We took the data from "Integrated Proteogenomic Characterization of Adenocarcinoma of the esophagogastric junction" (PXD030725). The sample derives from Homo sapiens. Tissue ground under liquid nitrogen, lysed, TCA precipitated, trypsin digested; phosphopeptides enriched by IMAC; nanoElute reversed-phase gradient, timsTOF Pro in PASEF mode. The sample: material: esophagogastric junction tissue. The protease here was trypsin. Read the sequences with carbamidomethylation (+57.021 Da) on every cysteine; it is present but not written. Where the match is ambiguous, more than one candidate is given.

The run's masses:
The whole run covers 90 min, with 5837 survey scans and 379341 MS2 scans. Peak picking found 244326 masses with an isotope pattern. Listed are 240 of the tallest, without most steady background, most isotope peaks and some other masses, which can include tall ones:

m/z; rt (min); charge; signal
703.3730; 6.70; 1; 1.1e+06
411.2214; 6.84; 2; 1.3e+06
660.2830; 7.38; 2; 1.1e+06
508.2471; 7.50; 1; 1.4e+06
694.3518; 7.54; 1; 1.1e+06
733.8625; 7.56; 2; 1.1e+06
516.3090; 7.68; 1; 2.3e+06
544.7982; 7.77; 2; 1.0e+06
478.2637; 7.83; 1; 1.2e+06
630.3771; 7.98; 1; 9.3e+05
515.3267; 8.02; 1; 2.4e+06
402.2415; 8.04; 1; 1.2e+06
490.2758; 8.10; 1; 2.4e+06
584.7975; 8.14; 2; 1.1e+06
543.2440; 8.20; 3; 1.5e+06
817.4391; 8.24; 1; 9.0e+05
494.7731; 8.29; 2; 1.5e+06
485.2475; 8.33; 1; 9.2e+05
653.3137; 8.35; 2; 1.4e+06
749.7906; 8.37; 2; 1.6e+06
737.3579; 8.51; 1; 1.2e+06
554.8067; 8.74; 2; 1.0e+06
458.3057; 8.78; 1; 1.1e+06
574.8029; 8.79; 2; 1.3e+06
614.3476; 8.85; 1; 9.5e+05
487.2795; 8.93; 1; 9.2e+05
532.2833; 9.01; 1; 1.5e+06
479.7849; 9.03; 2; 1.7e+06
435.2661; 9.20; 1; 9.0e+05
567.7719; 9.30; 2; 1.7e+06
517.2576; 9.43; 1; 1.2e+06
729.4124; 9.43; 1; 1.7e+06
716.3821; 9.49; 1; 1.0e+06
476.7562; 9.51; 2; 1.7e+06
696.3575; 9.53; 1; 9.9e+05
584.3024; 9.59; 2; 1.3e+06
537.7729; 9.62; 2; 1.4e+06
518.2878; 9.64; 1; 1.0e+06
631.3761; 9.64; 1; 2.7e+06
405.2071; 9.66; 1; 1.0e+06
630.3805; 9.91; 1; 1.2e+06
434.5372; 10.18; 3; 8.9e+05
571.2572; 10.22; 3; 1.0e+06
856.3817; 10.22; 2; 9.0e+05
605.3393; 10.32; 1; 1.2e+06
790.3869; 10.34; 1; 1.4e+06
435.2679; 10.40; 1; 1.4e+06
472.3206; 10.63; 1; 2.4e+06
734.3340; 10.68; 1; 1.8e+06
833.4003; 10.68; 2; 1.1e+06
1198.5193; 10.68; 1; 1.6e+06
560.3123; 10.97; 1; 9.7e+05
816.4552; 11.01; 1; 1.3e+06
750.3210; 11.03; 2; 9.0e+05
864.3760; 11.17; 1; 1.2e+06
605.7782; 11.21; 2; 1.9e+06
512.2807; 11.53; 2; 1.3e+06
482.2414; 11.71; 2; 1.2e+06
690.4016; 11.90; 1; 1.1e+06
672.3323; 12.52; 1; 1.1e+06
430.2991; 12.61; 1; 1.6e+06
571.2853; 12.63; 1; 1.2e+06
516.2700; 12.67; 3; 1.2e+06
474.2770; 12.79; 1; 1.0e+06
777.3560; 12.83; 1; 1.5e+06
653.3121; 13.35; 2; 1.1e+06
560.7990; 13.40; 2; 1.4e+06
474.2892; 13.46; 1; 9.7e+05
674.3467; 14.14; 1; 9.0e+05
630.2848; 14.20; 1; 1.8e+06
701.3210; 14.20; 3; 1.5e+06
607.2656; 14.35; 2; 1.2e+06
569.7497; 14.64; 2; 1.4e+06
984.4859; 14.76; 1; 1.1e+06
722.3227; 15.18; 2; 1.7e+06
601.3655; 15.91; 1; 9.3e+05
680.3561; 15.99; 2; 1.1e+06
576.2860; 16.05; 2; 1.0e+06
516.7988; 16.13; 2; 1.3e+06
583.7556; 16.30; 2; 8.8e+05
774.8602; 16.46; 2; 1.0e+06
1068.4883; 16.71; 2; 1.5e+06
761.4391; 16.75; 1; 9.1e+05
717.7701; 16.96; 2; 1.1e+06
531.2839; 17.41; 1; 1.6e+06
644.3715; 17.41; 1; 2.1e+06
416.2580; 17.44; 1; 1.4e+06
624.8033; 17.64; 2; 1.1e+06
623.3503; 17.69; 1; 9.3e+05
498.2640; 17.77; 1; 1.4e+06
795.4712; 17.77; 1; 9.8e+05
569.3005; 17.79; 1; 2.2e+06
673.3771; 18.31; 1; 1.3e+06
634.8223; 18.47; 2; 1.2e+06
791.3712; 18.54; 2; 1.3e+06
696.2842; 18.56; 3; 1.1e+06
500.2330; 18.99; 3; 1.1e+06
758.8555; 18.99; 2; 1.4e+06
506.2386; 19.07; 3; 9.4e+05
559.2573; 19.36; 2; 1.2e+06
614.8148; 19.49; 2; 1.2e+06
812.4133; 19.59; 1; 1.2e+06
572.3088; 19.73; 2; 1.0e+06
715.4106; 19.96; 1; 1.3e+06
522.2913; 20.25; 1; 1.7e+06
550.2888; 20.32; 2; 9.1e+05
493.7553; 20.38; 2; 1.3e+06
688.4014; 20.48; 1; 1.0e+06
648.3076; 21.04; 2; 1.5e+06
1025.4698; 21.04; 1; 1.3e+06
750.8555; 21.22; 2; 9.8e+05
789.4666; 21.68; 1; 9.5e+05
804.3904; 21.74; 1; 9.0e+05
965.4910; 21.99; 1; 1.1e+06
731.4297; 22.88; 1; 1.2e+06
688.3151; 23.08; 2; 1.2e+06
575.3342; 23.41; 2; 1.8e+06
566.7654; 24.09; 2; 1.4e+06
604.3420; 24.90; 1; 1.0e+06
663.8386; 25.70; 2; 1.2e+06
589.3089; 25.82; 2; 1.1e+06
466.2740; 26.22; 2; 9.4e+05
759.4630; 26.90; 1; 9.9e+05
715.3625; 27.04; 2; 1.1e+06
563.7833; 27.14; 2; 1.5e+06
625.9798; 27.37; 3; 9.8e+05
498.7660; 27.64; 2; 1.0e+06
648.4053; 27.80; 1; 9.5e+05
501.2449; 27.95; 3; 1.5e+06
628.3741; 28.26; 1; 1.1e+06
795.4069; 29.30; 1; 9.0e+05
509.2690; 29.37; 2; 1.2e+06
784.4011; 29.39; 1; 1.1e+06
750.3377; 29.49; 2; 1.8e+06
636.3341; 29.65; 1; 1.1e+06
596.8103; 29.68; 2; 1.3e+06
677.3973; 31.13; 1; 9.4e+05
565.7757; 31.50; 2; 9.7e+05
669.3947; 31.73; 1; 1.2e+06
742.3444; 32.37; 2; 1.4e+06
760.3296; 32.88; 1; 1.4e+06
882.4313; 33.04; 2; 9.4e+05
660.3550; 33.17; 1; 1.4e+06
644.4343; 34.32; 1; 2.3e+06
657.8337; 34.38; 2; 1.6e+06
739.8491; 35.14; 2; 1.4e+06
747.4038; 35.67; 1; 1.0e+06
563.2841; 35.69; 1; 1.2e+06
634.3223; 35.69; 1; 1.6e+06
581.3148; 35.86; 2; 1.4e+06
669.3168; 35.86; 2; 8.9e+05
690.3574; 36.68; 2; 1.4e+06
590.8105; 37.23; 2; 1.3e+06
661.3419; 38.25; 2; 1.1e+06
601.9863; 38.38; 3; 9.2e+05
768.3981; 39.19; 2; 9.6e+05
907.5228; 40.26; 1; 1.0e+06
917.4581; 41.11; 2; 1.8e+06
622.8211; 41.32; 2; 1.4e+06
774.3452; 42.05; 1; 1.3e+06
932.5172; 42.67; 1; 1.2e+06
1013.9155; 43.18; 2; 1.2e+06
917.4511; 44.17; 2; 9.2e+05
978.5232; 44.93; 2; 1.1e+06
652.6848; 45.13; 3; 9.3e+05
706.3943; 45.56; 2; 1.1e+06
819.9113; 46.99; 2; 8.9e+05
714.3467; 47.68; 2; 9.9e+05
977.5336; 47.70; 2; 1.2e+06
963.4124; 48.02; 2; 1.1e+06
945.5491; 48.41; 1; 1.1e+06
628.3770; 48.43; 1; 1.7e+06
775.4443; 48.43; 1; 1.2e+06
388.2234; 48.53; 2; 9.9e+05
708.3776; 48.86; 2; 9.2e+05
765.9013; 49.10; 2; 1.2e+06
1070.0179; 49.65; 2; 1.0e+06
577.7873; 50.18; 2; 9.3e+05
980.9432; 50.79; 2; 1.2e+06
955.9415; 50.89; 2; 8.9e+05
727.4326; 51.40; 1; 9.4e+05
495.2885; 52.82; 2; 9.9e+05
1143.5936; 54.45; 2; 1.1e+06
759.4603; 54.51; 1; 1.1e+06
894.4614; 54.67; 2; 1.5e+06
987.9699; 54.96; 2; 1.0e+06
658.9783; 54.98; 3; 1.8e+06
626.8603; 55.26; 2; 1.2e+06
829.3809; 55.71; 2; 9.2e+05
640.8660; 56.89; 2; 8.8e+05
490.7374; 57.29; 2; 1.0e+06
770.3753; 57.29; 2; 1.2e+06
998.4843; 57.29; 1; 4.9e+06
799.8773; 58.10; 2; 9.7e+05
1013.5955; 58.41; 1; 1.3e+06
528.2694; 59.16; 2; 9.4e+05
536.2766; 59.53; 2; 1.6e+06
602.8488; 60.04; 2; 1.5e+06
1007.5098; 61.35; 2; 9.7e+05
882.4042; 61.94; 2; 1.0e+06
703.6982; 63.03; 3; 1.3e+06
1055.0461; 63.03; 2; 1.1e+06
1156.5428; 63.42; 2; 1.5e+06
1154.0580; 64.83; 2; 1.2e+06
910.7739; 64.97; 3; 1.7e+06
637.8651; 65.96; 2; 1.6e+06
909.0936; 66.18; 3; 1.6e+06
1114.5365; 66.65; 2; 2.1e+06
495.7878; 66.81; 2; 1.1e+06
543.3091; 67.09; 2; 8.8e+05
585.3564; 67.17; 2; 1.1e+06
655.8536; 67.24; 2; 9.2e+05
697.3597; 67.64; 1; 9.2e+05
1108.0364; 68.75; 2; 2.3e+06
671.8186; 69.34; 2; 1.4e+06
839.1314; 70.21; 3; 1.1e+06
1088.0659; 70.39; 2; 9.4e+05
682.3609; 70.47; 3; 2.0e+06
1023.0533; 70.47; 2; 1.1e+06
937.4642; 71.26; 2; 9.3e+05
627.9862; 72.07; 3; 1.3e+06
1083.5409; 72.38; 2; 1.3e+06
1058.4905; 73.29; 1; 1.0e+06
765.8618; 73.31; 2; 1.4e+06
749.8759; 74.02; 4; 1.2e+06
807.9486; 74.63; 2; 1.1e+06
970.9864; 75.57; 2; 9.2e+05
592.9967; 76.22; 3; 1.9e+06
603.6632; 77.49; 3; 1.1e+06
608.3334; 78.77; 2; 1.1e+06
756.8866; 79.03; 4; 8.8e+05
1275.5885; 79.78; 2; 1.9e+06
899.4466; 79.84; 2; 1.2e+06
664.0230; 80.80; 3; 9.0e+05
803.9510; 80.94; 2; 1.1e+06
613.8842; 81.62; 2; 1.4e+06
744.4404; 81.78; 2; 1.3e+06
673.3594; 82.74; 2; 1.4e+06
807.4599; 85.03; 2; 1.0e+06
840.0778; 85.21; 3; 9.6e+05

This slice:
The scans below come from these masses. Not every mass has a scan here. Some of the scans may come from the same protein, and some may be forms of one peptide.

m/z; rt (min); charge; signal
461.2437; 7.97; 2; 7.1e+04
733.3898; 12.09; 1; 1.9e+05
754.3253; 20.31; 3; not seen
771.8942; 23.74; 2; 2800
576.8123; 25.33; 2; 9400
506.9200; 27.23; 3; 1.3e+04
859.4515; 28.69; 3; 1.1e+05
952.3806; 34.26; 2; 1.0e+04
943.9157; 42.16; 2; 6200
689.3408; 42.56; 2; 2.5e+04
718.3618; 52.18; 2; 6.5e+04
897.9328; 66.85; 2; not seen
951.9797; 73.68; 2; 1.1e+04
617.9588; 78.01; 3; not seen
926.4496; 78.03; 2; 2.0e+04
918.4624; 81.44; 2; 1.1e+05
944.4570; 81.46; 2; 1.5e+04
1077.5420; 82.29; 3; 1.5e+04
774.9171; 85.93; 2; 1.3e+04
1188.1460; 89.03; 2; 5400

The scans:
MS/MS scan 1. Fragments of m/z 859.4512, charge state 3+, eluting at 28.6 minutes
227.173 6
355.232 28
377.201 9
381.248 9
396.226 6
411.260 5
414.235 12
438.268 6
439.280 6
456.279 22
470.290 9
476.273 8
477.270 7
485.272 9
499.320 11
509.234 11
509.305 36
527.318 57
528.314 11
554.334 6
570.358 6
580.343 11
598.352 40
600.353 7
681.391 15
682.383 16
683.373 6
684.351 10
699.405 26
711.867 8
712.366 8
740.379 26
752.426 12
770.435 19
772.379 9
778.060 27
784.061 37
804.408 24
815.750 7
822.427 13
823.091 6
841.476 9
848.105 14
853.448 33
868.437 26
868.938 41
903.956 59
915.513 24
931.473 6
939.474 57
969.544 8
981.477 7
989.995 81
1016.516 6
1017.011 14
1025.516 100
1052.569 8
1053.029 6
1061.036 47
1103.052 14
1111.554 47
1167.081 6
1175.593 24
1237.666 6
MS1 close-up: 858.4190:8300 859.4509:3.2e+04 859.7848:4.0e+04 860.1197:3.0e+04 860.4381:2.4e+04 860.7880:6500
Fragment annotation: 227.173: b2+, 355.232: b3+, 377.201: y3+, 414.235: internal LQTA, 438.268: b4-H2O+, 456.279: b4+, 476.273: y4+, 499.320: a5+, 509.305: b5-H2O+, 527.318: b5+, 570.358: a6+, 580.343: b6-H2O+, 598.352: b6+, 681.391: b7-H2O+, 682.383: b7-NH3+, 699.405: b7+, 711.867: y14++, 712.366: y14++ 13C, 740.379: y15++, 752.426: b8-H2O+, 770.435: b8+, 784.061: y24+++, 804.408: y16++, 841.476: b9+, 853.448: p-H2O+++, 868.437: y17++, 868.938: y17++ 13C, 903.956: y18++, 915.513: y9+, 939.474: y19++, 969.544: b10+, 981.477: y20-NH3++, 989.995: y20++, 1016.516: y21-H2O++, 1017.011: y21-NH3++, 1025.516: y21++, 1052.569: y10+, 1061.036: y22++, 1103.052: y23-NH3++, 1111.554: y23++, 1167.081: y24-NH3++, 1175.593: y24++, 1237.666: y12+
Possible identities:
1. LLQTAATAAQQGGQANHPTAAVVTEK - 0.99

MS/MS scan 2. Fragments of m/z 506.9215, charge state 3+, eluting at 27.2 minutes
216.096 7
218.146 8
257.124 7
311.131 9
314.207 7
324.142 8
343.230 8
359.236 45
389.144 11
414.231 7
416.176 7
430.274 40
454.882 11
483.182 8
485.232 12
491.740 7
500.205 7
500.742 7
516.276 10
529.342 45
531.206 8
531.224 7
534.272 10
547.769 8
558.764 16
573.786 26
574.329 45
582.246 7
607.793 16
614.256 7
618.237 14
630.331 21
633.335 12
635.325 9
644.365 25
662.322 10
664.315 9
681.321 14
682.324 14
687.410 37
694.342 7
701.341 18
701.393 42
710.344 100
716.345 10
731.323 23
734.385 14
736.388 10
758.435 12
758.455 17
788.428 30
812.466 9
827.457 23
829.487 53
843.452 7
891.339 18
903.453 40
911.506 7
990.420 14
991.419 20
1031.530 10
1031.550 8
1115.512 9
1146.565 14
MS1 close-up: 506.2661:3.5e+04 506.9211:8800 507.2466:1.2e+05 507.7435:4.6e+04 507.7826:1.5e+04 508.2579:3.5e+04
Fragment annotation: 359.236: y3+, 389.144: internal CID, 430.274: y4+, 516.276: y10++, 529.342: y5+, 573.786: y11++, 630.331: y12++, 644.365: y6+, 664.315: b13-NH3++, 701.341: y13-H2O++, 701.393: y7+, 710.344: y13++, 788.428: y8+, 903.453: y9+, 990.420: b9+, 1031.550: y10+, 1146.565: y11+
Possible identities:
1. VCIDKDSGDVAALR - 0.99
Probable co-eluting peptide: NAAALSQALR, charge 2, m/z 507.78; its peaks: 257.124: b3+, 574.329: y5+, 687.410: y6+, 829.487: y8+

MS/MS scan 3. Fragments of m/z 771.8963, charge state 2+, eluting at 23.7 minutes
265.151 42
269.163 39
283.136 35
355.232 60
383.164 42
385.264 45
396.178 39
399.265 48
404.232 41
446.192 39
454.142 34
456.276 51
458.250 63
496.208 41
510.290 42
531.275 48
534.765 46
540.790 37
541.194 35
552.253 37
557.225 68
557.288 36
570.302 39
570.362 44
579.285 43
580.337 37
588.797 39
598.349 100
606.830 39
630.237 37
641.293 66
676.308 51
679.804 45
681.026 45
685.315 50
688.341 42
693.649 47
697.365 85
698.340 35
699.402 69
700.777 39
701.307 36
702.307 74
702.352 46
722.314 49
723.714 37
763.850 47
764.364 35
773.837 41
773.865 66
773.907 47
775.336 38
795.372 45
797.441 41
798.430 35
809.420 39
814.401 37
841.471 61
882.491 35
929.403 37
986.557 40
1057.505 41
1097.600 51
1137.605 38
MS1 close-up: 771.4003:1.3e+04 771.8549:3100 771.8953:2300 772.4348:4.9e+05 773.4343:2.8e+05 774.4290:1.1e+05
Relative to scan 1, the neutral mass is about 1033.55 Da lighter. The peaks in common include that scan's b3+, b4+, b6+, b7+ and b9+.
Fragment annotation: 355.232: b3+, 446.192: y5+, 456.276: b4+, 510.290: b5-NH3+, 557.225: y6-NH3+, 580.337: b6-H2O+, 598.349: b6+, 699.402: b7+, 702.307: y7+, 841.471: b9+, 1097.600: b11+, 1137.605: b12-NH3+
Possible identities:
1. LLQTAATAAQQGGQAN - 0.50

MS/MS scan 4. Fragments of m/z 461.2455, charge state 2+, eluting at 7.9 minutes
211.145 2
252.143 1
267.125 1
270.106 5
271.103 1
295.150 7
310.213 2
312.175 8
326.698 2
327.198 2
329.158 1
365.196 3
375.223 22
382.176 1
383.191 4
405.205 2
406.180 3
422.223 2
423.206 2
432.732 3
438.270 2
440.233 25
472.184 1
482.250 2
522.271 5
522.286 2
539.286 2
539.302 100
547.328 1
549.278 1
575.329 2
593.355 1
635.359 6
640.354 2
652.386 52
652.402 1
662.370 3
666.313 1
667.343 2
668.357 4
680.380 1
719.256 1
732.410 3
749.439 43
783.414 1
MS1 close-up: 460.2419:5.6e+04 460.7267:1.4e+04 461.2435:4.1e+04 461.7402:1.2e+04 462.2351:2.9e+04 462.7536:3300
Fragment annotation: 211.145: internal PI, 270.106: b3+, 295.150: y2-NH3+, 310.213: internal PIV, 312.175: y2+, 326.698: y5++, 375.223: y6++, 383.191: b4+, 422.223: y3-H2O+, 423.206: y3-NH3+, 432.732: y7++, 438.270: internal PIVQ, 440.233: y3+, 522.271: y4-NH3+, 539.302: y4+, 575.329: internal PIVQH, 635.359: y5-NH3+, 652.386: y5+, 732.410: y6-NH3+, 749.439: y6+
Possible identities:
1. GDPIVQHR - 0.99

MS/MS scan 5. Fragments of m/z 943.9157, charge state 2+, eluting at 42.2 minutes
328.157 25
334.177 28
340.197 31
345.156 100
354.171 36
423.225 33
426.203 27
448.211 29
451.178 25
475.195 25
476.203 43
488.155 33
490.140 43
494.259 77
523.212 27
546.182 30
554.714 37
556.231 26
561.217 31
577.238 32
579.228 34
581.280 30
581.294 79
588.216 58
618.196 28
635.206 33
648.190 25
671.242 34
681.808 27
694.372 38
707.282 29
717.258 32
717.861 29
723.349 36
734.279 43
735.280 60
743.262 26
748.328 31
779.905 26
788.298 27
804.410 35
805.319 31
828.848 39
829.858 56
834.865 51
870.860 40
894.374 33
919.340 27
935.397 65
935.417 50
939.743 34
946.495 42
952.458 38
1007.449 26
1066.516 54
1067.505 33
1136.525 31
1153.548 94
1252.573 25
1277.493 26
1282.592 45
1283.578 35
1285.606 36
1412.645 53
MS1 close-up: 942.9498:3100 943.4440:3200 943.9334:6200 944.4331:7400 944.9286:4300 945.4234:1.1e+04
Fragment annotation: 345.156: b3+, 423.225: y3+, 476.203: b4+, 494.259: y4+, 581.294: y5+, 588.216: b5-NH3+, 694.372: y6+, 717.258: b6-NH3+, 734.279: b6+, 828.848: y15++, 894.374: y16++, 935.397: p-NH3++, 952.458: y9+, 1066.516: y10+, 1136.525: y11-NH3+, 1153.548: y11+, 1282.592: y12+
Possible identities:
1. VMNMEESNNGSLSAEFK - 0.99

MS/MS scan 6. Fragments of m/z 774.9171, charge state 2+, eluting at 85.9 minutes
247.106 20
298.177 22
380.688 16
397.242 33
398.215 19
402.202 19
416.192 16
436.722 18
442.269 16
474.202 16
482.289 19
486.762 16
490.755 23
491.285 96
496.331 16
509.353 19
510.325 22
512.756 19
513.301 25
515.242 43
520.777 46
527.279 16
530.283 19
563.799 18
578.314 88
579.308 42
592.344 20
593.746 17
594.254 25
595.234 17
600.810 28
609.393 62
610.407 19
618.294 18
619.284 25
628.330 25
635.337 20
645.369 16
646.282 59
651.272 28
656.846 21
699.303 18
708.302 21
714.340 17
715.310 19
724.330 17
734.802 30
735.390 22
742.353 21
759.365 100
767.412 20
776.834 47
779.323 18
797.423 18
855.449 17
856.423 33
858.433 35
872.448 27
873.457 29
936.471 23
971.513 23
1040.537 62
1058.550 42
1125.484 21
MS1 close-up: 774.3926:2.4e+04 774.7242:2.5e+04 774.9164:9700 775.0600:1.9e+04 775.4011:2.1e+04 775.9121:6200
Fragment annotation: 298.177: internal SPL, 397.242: internal LVSP, 491.285: y4+, 578.314: y5+, 646.282: b6+, 759.365: b7+, 872.448: b8+, 873.457: b8+ 13C, 971.513: b9+, 1040.537: b10-H2O+, 1058.550: b10+
Possible identities:
1. IMDATNILVSPLVY - 0.90

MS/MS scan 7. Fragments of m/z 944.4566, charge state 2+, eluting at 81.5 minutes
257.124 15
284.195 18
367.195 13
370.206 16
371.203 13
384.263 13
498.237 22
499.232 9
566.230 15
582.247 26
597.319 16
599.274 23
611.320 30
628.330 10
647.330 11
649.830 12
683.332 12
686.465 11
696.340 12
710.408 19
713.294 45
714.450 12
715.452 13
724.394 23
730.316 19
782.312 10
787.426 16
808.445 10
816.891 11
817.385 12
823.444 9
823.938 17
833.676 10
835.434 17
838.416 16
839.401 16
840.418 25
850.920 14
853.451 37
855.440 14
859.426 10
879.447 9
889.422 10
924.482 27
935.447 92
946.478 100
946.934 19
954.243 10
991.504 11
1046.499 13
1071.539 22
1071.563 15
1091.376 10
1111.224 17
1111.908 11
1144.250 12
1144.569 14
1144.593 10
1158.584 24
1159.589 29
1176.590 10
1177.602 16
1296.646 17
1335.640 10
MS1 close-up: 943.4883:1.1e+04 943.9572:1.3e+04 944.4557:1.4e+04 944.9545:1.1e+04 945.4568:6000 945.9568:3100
Fragment annotation: 257.124: b2+, 367.195: y3+, 370.206: b3+, 498.237: y4+, 582.247: b5-NH3+, 599.274: b5+, 611.320: y5+, 713.294: b6-NH3+, 724.394: y6+, 730.316: b6+, 835.434: y7-H2O+, 853.451: y7+, 924.482: y8+, 935.447: p-H2O++, 1071.563: y9+, 1158.584: y10+, 1159.589: y10+ 13C
Possible identities:
1. QQLN[Deamidated]NMSFAEIIMGYK - 0.60
2. QQLNN[Deamidated]MSFAEIIMGYK - 0.40

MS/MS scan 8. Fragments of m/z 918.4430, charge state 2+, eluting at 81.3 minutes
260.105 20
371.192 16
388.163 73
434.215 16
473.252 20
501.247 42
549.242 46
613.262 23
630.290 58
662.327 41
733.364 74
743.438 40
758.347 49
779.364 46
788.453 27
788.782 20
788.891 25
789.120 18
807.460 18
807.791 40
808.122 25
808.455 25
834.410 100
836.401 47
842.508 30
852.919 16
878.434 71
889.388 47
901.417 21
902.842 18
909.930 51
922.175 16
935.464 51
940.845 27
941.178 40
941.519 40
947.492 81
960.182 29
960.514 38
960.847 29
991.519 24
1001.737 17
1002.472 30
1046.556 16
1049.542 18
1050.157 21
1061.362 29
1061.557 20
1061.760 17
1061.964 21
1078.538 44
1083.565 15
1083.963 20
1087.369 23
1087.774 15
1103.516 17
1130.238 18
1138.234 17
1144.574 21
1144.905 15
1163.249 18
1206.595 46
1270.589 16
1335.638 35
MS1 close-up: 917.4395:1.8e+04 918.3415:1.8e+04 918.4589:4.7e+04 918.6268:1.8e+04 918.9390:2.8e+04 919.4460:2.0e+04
Fragment annotation: 260.105: b2+, 371.192: internal QLE, 388.163: b3+, 434.215: y3+, 473.252: a4+, 501.247: b4+, 549.242: y4+, 613.262: b5-NH3+, 630.290: b5+, 662.327: y5+, 733.364: y6+, 758.347: b6+, 788.891: y13++, 834.410: y7+, 852.919: y14++, 889.388: b7+, 909.930: p-NH3++, 947.492: y8+, 1002.472: b8+, 1078.538: y9+, 1103.516: b9+, 1206.595: y10+, 1335.638: y11+
Possible identities:
1. MQQLEQMLTALDQMR - 0.99

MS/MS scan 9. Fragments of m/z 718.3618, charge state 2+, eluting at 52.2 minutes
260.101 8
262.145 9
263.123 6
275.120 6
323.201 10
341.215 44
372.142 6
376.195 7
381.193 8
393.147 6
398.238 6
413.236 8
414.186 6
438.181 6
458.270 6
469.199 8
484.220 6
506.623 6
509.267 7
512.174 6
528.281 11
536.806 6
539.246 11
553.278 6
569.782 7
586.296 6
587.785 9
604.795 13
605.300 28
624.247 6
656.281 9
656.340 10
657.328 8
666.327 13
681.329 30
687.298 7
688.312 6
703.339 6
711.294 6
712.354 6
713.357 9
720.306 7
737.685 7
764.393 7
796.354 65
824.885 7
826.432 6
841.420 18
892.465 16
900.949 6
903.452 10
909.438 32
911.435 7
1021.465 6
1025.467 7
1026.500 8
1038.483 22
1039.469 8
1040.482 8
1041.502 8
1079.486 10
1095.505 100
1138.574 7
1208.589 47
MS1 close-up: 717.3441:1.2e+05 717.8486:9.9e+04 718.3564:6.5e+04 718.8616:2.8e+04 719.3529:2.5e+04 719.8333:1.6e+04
Fragment annotation: 323.201: b3-H2O+, 341.215: b3+, 398.238: b4+, 413.236: internal LLGE, 509.267: b5-H2O+, 539.246: y9-H2O++, 553.278: y4+, 604.795: y10++, 681.329: y5+, 796.354: y6+, 909.438: y7+, 1021.465: y8-NH3+, 1038.483: y8+, 1095.505: y9+, 1208.589: y10+
Possible identities:
1. NLLGEIDQQYSR - 0.99

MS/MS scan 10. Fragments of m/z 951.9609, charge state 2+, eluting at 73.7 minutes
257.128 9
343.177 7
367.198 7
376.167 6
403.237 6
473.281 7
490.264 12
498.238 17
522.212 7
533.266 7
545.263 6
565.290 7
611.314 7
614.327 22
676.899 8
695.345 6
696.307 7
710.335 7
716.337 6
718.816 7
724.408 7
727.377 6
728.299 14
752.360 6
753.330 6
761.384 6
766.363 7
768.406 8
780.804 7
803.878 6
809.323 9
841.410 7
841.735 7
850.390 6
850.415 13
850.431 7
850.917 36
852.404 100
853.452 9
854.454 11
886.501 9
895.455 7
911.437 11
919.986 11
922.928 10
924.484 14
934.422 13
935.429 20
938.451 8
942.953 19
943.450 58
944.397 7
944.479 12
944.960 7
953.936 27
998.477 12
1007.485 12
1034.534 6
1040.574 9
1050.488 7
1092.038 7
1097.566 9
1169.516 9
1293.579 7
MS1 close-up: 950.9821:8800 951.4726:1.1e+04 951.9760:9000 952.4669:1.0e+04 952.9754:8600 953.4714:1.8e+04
Fragment annotation: 257.128: b2+, 367.198: y3+, 498.238: y4+, 611.314: y5+, 710.335: y12++, 724.408: y6+, 728.299: b6-NH3+, 853.452: y7+, 924.484: y8+, 942.953: p-H2O++, 943.450: p-NH3++, 1050.488: b9+
Possible identities:
1. QQLNNM[Oxidation]SFAEIIMGYK - 0.99

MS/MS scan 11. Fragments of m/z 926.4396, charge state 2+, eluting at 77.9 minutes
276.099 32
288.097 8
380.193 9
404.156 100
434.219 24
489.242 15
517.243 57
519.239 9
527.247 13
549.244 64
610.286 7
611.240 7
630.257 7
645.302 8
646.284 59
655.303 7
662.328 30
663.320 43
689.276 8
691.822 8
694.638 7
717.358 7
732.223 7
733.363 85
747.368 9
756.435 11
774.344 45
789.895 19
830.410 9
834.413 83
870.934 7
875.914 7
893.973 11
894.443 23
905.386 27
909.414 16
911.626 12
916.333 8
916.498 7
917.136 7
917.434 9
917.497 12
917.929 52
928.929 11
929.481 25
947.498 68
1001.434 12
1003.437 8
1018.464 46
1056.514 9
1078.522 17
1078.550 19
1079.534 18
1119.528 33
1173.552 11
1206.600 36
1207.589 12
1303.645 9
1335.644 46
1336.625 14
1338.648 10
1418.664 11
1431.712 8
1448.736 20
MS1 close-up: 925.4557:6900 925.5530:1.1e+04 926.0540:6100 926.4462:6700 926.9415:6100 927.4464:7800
Against scan 8, the neutral mass is about 15.99 Da heavier. The peaks in common include scan 8's y4+, y5+, y6+, y7+, y8+, y9+, y10+ and y11+. Shifted by that mass: scan 8's b2+ to 276.099, b3+ to 404.156, b4+ to 517.243, b5+ to 646.284, b6+ to 774.344.
Fragment annotation: 276.099: b2+, 404.156: b3+, 434.219: y3+, 517.243: b4+, 549.244: y4+, 645.302: y5-NH3+, 646.284: b5+, 662.328: y5+, 733.363: y6+, 774.344: b6+, 834.413: y7+, 894.443: p-CH4SO++, 905.386: b7+, 917.434: p-H2O++, 917.929: p-NH3++, 929.481: y8-H2O+, 947.498: y8+, 1001.434: b8-NH3+, 1018.464: b8+, 1078.550: y9+, 1119.528: b9+, 1206.600: y10+, 1303.645: b11+, 1335.644: y11+, 1418.664: b12+, 1431.712: y12-NH3+, 1448.736: y12+
Possible identities:
1. M[Oxidation]QQLEQMLTALDQMR - 0.99

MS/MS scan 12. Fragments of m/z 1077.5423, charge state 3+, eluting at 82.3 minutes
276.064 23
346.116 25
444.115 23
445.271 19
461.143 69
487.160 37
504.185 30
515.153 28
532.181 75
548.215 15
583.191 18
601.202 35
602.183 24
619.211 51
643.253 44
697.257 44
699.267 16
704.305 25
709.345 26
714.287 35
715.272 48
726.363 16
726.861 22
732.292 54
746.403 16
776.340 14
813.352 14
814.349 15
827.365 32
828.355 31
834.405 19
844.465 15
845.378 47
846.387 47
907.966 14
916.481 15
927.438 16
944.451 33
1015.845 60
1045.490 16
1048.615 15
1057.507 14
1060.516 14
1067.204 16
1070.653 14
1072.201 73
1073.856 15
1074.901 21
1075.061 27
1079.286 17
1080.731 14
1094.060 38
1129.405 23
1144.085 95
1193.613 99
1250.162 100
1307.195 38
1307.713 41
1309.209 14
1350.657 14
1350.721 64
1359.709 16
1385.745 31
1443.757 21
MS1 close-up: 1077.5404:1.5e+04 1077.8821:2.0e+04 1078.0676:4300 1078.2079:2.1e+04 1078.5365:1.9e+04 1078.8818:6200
Fragment annotation: 276.064: internal CD, 346.116: b3+, 444.115: b4-NH3+, 445.271: y4+, 461.143: b4+, 504.185: a5+, 515.153: b5-NH3+, 532.181: b5+, 601.202: b6-H2O+, 602.183: b6-NH3+, 619.211: b6+, 714.287: b7-H2O+, 715.272: b7-NH3+, 726.363: y12++, 726.861: y12++ 13C, 732.292: b7+, 827.365: b8-H2O+, 828.355: b8-NH3+, 844.465: y7+, 845.378: b8+, 846.387: b8+ 13C, 907.966: y15++, 927.438: b9-NH3+, 944.451: b9+, 1015.845: y26+++, 1045.490: b10+, 1144.085: y19++, 1193.613: y20++, 1250.162: y21++, 1350.657: y11+, 1385.745: y24++
Possible identities:
1. ANCDASLIVTEELHLITFETEVYHQGLK - 0.90

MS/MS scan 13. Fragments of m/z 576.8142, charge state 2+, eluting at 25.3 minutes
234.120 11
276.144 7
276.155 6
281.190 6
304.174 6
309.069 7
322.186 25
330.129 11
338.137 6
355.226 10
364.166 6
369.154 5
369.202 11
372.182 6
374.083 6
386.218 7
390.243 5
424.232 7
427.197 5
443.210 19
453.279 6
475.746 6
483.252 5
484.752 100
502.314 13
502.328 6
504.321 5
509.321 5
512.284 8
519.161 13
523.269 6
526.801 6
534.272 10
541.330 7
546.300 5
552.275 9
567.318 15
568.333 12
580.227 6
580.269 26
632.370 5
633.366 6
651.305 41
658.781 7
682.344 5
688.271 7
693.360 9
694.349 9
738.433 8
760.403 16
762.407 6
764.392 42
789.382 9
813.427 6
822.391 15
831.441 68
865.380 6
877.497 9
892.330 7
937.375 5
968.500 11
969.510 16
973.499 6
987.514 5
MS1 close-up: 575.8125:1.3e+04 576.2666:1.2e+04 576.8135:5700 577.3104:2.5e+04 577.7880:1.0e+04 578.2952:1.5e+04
Fragment annotation: 276.155: y2+, 304.174: b3-H2O+, 322.186: b3+, 330.129: internal AEE, 443.210: internal AEEI, 475.746: y8-H2O++, 484.752: y8++, 502.328: y4+, 651.305: b6+, 760.403: y6+, 764.392: b7+, 813.427: y7-H2O+, 831.441: y7+, 968.500: y8+
Possible identities:
1. AIHAEEILEK - 0.99

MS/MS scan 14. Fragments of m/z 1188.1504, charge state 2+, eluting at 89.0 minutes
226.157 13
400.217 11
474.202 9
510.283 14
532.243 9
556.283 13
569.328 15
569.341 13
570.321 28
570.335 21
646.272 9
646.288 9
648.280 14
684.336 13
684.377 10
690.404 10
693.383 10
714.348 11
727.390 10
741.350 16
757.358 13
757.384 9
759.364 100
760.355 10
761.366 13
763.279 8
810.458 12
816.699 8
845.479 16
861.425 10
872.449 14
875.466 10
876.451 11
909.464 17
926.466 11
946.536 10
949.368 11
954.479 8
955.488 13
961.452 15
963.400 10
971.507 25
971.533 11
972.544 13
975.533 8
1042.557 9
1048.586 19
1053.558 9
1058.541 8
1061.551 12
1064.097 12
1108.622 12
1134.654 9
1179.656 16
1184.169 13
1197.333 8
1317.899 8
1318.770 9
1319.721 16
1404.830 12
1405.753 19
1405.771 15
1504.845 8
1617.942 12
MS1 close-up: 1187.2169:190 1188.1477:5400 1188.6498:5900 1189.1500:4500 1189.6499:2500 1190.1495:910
Against scan 6, the neutral mass is about 826.47 Da heavier. Recurring here: scan 6's b6+, b7+, b8+, b9+ and b10+.
Fragment annotation: 400.217: internal ATNI, 532.243: b5+, 569.328: y5+, 646.288: b6+, 741.350: b7-H2O+, 759.364: b7+, 845.479: y7+, 872.449: b8+, 954.479: b9-NH3+, 971.533: b9+, 972.544: b9+ 13C, 1058.541: b10+, 1179.656: p-NH3++
Possible identities:
1. IMDATNILVSPLVYLYPDIPK - 0.90

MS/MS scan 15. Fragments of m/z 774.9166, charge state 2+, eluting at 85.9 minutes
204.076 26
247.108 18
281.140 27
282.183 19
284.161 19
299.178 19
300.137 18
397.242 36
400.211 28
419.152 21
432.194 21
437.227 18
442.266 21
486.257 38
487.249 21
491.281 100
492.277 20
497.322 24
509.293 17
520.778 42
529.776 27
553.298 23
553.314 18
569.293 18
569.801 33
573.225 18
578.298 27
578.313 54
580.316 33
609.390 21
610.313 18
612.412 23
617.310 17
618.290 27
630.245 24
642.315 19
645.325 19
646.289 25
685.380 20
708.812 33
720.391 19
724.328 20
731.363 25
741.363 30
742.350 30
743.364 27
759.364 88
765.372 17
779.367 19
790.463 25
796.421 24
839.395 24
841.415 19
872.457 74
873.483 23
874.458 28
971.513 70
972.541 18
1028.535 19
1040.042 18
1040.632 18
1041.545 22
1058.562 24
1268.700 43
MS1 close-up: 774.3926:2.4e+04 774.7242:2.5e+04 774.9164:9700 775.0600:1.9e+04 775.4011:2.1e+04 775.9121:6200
Same precursor as scan 6 and at about the same time. The peaks in common include scan 6's b6+, b7+, b8+, b9+, b10+, y4+ and y5+.
Fragment annotation: 397.242: internal LVSP, 442.266: internal TNIL, 491.281: y4+, 578.313: y5+, 618.290: a6+, 646.289: b6+, 741.363: b7-H2O+, 759.364: b7+, 790.463: y7+, 872.457: b8+, 971.513: b9+, 1058.562: b10+, 1268.700: b12+
Possible identities:
1. IMDATNILVSPLVY - 0.80

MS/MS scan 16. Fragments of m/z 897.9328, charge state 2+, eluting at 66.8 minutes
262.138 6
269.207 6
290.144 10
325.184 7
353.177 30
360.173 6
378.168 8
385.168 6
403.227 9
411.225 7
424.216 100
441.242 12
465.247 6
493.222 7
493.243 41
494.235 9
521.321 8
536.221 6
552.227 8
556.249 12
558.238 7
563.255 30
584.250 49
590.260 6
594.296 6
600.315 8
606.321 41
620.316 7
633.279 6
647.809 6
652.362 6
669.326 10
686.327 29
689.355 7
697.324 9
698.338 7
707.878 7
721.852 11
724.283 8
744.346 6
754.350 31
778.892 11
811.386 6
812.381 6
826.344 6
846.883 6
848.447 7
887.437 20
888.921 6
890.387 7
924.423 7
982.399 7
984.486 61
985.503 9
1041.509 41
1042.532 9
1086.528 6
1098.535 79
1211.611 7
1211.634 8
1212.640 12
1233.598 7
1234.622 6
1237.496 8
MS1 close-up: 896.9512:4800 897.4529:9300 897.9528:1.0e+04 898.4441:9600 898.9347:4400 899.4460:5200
Fragment annotation: 290.144: y2+, 325.184: a3+, 353.177: b3+, 403.227: y3+, 424.216: b4+, 556.249: a5+, 563.255: y4+, 584.250: b5+, 606.321: y11++, 686.327: y12++, 697.324: b6+, 721.852: y13++, 754.350: b7+, 811.386: b8+, 887.437: y7+, 888.921: p-H2O++, 984.486: y8+, 1041.509: y9+, 1098.535: y10+, 1211.611: y11+
Possible identities:
1. [Gln->pyro-Glu]-QQIACIGGPPNICLDR - 0.99

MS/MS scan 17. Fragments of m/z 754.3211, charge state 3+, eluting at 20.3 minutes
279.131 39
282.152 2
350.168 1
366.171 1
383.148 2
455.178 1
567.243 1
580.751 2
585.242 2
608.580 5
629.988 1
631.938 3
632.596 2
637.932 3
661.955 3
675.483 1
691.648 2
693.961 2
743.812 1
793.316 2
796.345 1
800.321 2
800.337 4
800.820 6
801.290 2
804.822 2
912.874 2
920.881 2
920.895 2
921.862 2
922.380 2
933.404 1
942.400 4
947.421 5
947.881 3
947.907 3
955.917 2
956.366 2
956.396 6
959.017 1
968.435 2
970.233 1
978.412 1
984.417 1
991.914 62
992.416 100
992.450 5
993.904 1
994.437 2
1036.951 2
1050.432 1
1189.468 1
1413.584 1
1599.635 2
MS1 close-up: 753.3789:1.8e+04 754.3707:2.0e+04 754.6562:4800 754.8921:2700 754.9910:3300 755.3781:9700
Fragment annotation: 279.131: y2+, 350.168: y3+, 585.242: b9-H2O++, 793.316: b6+, 800.321: b13++, 920.881: b16++, 947.881: b17-NH3++, 956.396: b17++, 991.914: b18++, 992.416: b18++ 13C, 1050.432: b8+, 1413.584: b11+, 1599.635: b13+
Possible identities:
1. YCRPESQEHPEADPGSAAPY - 0.90

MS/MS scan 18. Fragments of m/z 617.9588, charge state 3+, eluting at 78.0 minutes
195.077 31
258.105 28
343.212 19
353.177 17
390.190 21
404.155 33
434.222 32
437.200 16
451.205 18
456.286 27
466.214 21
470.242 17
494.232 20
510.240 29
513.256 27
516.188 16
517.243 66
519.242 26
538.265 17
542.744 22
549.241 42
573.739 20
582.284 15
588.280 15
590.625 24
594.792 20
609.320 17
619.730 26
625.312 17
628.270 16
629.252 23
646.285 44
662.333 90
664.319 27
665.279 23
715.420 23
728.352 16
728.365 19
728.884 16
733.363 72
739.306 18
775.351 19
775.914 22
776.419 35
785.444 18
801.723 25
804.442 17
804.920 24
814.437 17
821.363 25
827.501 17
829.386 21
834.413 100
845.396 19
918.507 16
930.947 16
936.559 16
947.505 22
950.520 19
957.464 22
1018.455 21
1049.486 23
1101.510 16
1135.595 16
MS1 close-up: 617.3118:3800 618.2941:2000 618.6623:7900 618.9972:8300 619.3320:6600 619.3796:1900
Same neutral mass as scan 11, in a different charge state and at about the same time. Recurring here: that scan's b5+, b8+, y3+, y4+, y5+, y6+, y7+ and y8+.
Fragment annotation: 404.155: b3+, 434.222: y3+, 517.243: b4+, 549.241: y4+, 582.284: b5-CH4SO+, 594.792: y10-H2O++, 628.270: b5-H2O+, 629.252: b5-NH3+, 646.285: b5+, 662.333: y5+, 733.363: y6+, 834.413: y7+, 947.505: y8+, 1018.455: b8+, 1101.510: b9-H2O+
Possible identities:
1. M[Oxidation]QQLEQMLTALDQMR - 0.99

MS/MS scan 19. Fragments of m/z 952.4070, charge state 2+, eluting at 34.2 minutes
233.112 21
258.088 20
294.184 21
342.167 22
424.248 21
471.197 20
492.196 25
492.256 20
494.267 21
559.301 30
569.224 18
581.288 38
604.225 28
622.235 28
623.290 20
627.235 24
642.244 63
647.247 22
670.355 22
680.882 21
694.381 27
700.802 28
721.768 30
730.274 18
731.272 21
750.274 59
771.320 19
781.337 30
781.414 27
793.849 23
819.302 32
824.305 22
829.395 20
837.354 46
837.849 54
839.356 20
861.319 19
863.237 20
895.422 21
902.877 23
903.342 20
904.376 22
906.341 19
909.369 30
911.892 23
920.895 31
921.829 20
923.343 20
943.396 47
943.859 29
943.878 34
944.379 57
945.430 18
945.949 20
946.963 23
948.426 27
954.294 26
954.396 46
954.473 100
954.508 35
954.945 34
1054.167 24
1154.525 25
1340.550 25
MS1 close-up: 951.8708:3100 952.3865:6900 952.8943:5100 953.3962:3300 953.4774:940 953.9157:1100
Against scan 5, this peptide measures about 16.98 Da heavier. The peaks in common include scan 5's y4+, y5+ and y6+. Moved by the same mass, divided by the ion's charge: that scan's y15++ to 837.354, y16++ to 902.877.
Fragment annotation: 294.184: y2+, 492.196: b4+, 494.267: y4+, 581.288: y5+, 694.381: y6+, 750.274: b6+, 771.320: y14-H2O++, 781.414: y7+, 819.302: b7-H2O+, 837.354: y15++, 837.849: y15++ 13C, 902.877: y16++, 943.396: p-H2O++, 943.878: p-NH3++, 944.379: p-NH3++ 13C, 1154.525: y11+
Possible identities:
1. VMNM[Oxidation]EESN[Deamidated]NGSLSAEFK - 0.90
2. VM[Oxidation]NMEESNN[Deamidated]GSLSAEFK - 0.05

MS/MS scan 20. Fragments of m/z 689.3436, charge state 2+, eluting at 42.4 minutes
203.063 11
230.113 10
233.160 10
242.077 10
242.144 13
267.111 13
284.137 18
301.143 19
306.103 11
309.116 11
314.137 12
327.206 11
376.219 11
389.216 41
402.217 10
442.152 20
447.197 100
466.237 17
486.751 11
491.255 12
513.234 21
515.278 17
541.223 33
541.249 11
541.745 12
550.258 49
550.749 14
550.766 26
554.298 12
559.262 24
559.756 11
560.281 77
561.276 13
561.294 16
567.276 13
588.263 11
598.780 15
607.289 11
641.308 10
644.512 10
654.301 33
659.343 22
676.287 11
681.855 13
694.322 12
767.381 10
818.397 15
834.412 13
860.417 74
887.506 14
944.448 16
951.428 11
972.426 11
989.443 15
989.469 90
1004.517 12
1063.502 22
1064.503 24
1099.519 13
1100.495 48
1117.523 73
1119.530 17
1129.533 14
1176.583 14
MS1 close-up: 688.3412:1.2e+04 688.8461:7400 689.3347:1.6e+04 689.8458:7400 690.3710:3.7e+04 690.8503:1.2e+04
Fragment annotation: 233.160: a2+, 267.111: y2-NH3+, 284.137: y2+, 376.219: internal VLY, 389.216: b3+, 447.197: y3+, 550.258: y9-H2O++, 550.749: y9-NH3++, 559.262: y9++, 560.281: y4+, 588.263: b5-NH3+, 607.289: y10-NH3++, 659.343: y5+, 818.397: b7+, 860.417: y7+, 972.426: y8-NH3+, 989.469: y8+, 1099.519: y9-H2O+, 1100.495: y9-NH3+, 1117.523: y9+
Possible identities:
1. FLQESNVLYQH - 0.99

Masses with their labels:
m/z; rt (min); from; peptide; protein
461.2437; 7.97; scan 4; GDPIVQHR; STAT3
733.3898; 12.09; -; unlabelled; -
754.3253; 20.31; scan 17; YCRPESQEHPEADPGSAAPY; STAT3
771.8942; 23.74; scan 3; LLQTAATAAQQGGQAN (uncertain); STAT3, if the peptide is right
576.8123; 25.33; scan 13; AIHAEEILEK; EMP3
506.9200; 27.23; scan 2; VCIDKDSGDVAALR; STAT3
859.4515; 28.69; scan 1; LLQTAATAAQQGGQANHPTAAVVTEK; STAT3
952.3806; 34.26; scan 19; VMNM[Oxidation]EESN[Deamidated]NGSLSAEFK (site uncertain); STAT3
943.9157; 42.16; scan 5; VMNMEESNNGSLSAEFK; STAT3
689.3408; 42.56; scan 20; FLQESNVLYQH; STAT3
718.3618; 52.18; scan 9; NLLGEIDQQYSR; STAT3
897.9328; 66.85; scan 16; [Gln->pyro-Glu]-QQIACIGGPPNICLDR; STAT3
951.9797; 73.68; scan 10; QQLNNM[Oxidation]SFAEIIMGYK; STAT3
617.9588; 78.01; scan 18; M[Oxidation]QQLEQMLTALDQMR; STAT3
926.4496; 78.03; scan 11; M[Oxidation]QQLEQMLTALDQMR; STAT3
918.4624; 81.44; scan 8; MQQLEQMLTALDQMR; STAT3
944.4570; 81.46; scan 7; QQLN[Deamidated]NMSFAEIIMGYK (site uncertain); STAT3
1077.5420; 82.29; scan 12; ANCDASLIVTEELHLITFETEVYHQGLK; STAT3
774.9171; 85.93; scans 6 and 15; IMDATNILVSPLVY; STAT3
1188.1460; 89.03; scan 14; IMDATNILVSPLVYLYPDIPK; STAT3

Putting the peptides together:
- Scans 1, 2, 4, 5, 6, 7, 8, 9, 10, 11, 12, 14, 16, 17, 18, 19 and 20: 13 peptides of Signal transducer and activator of transcription 3 (STAT3, P40763). These scans cover residues 59-81, 115-140, 200-214, 247-262, 295-302, 366-379, 393-409, 424-451, 643-679 and 686-705 of its 770 residues. Scans 3 and 15 may belong here too.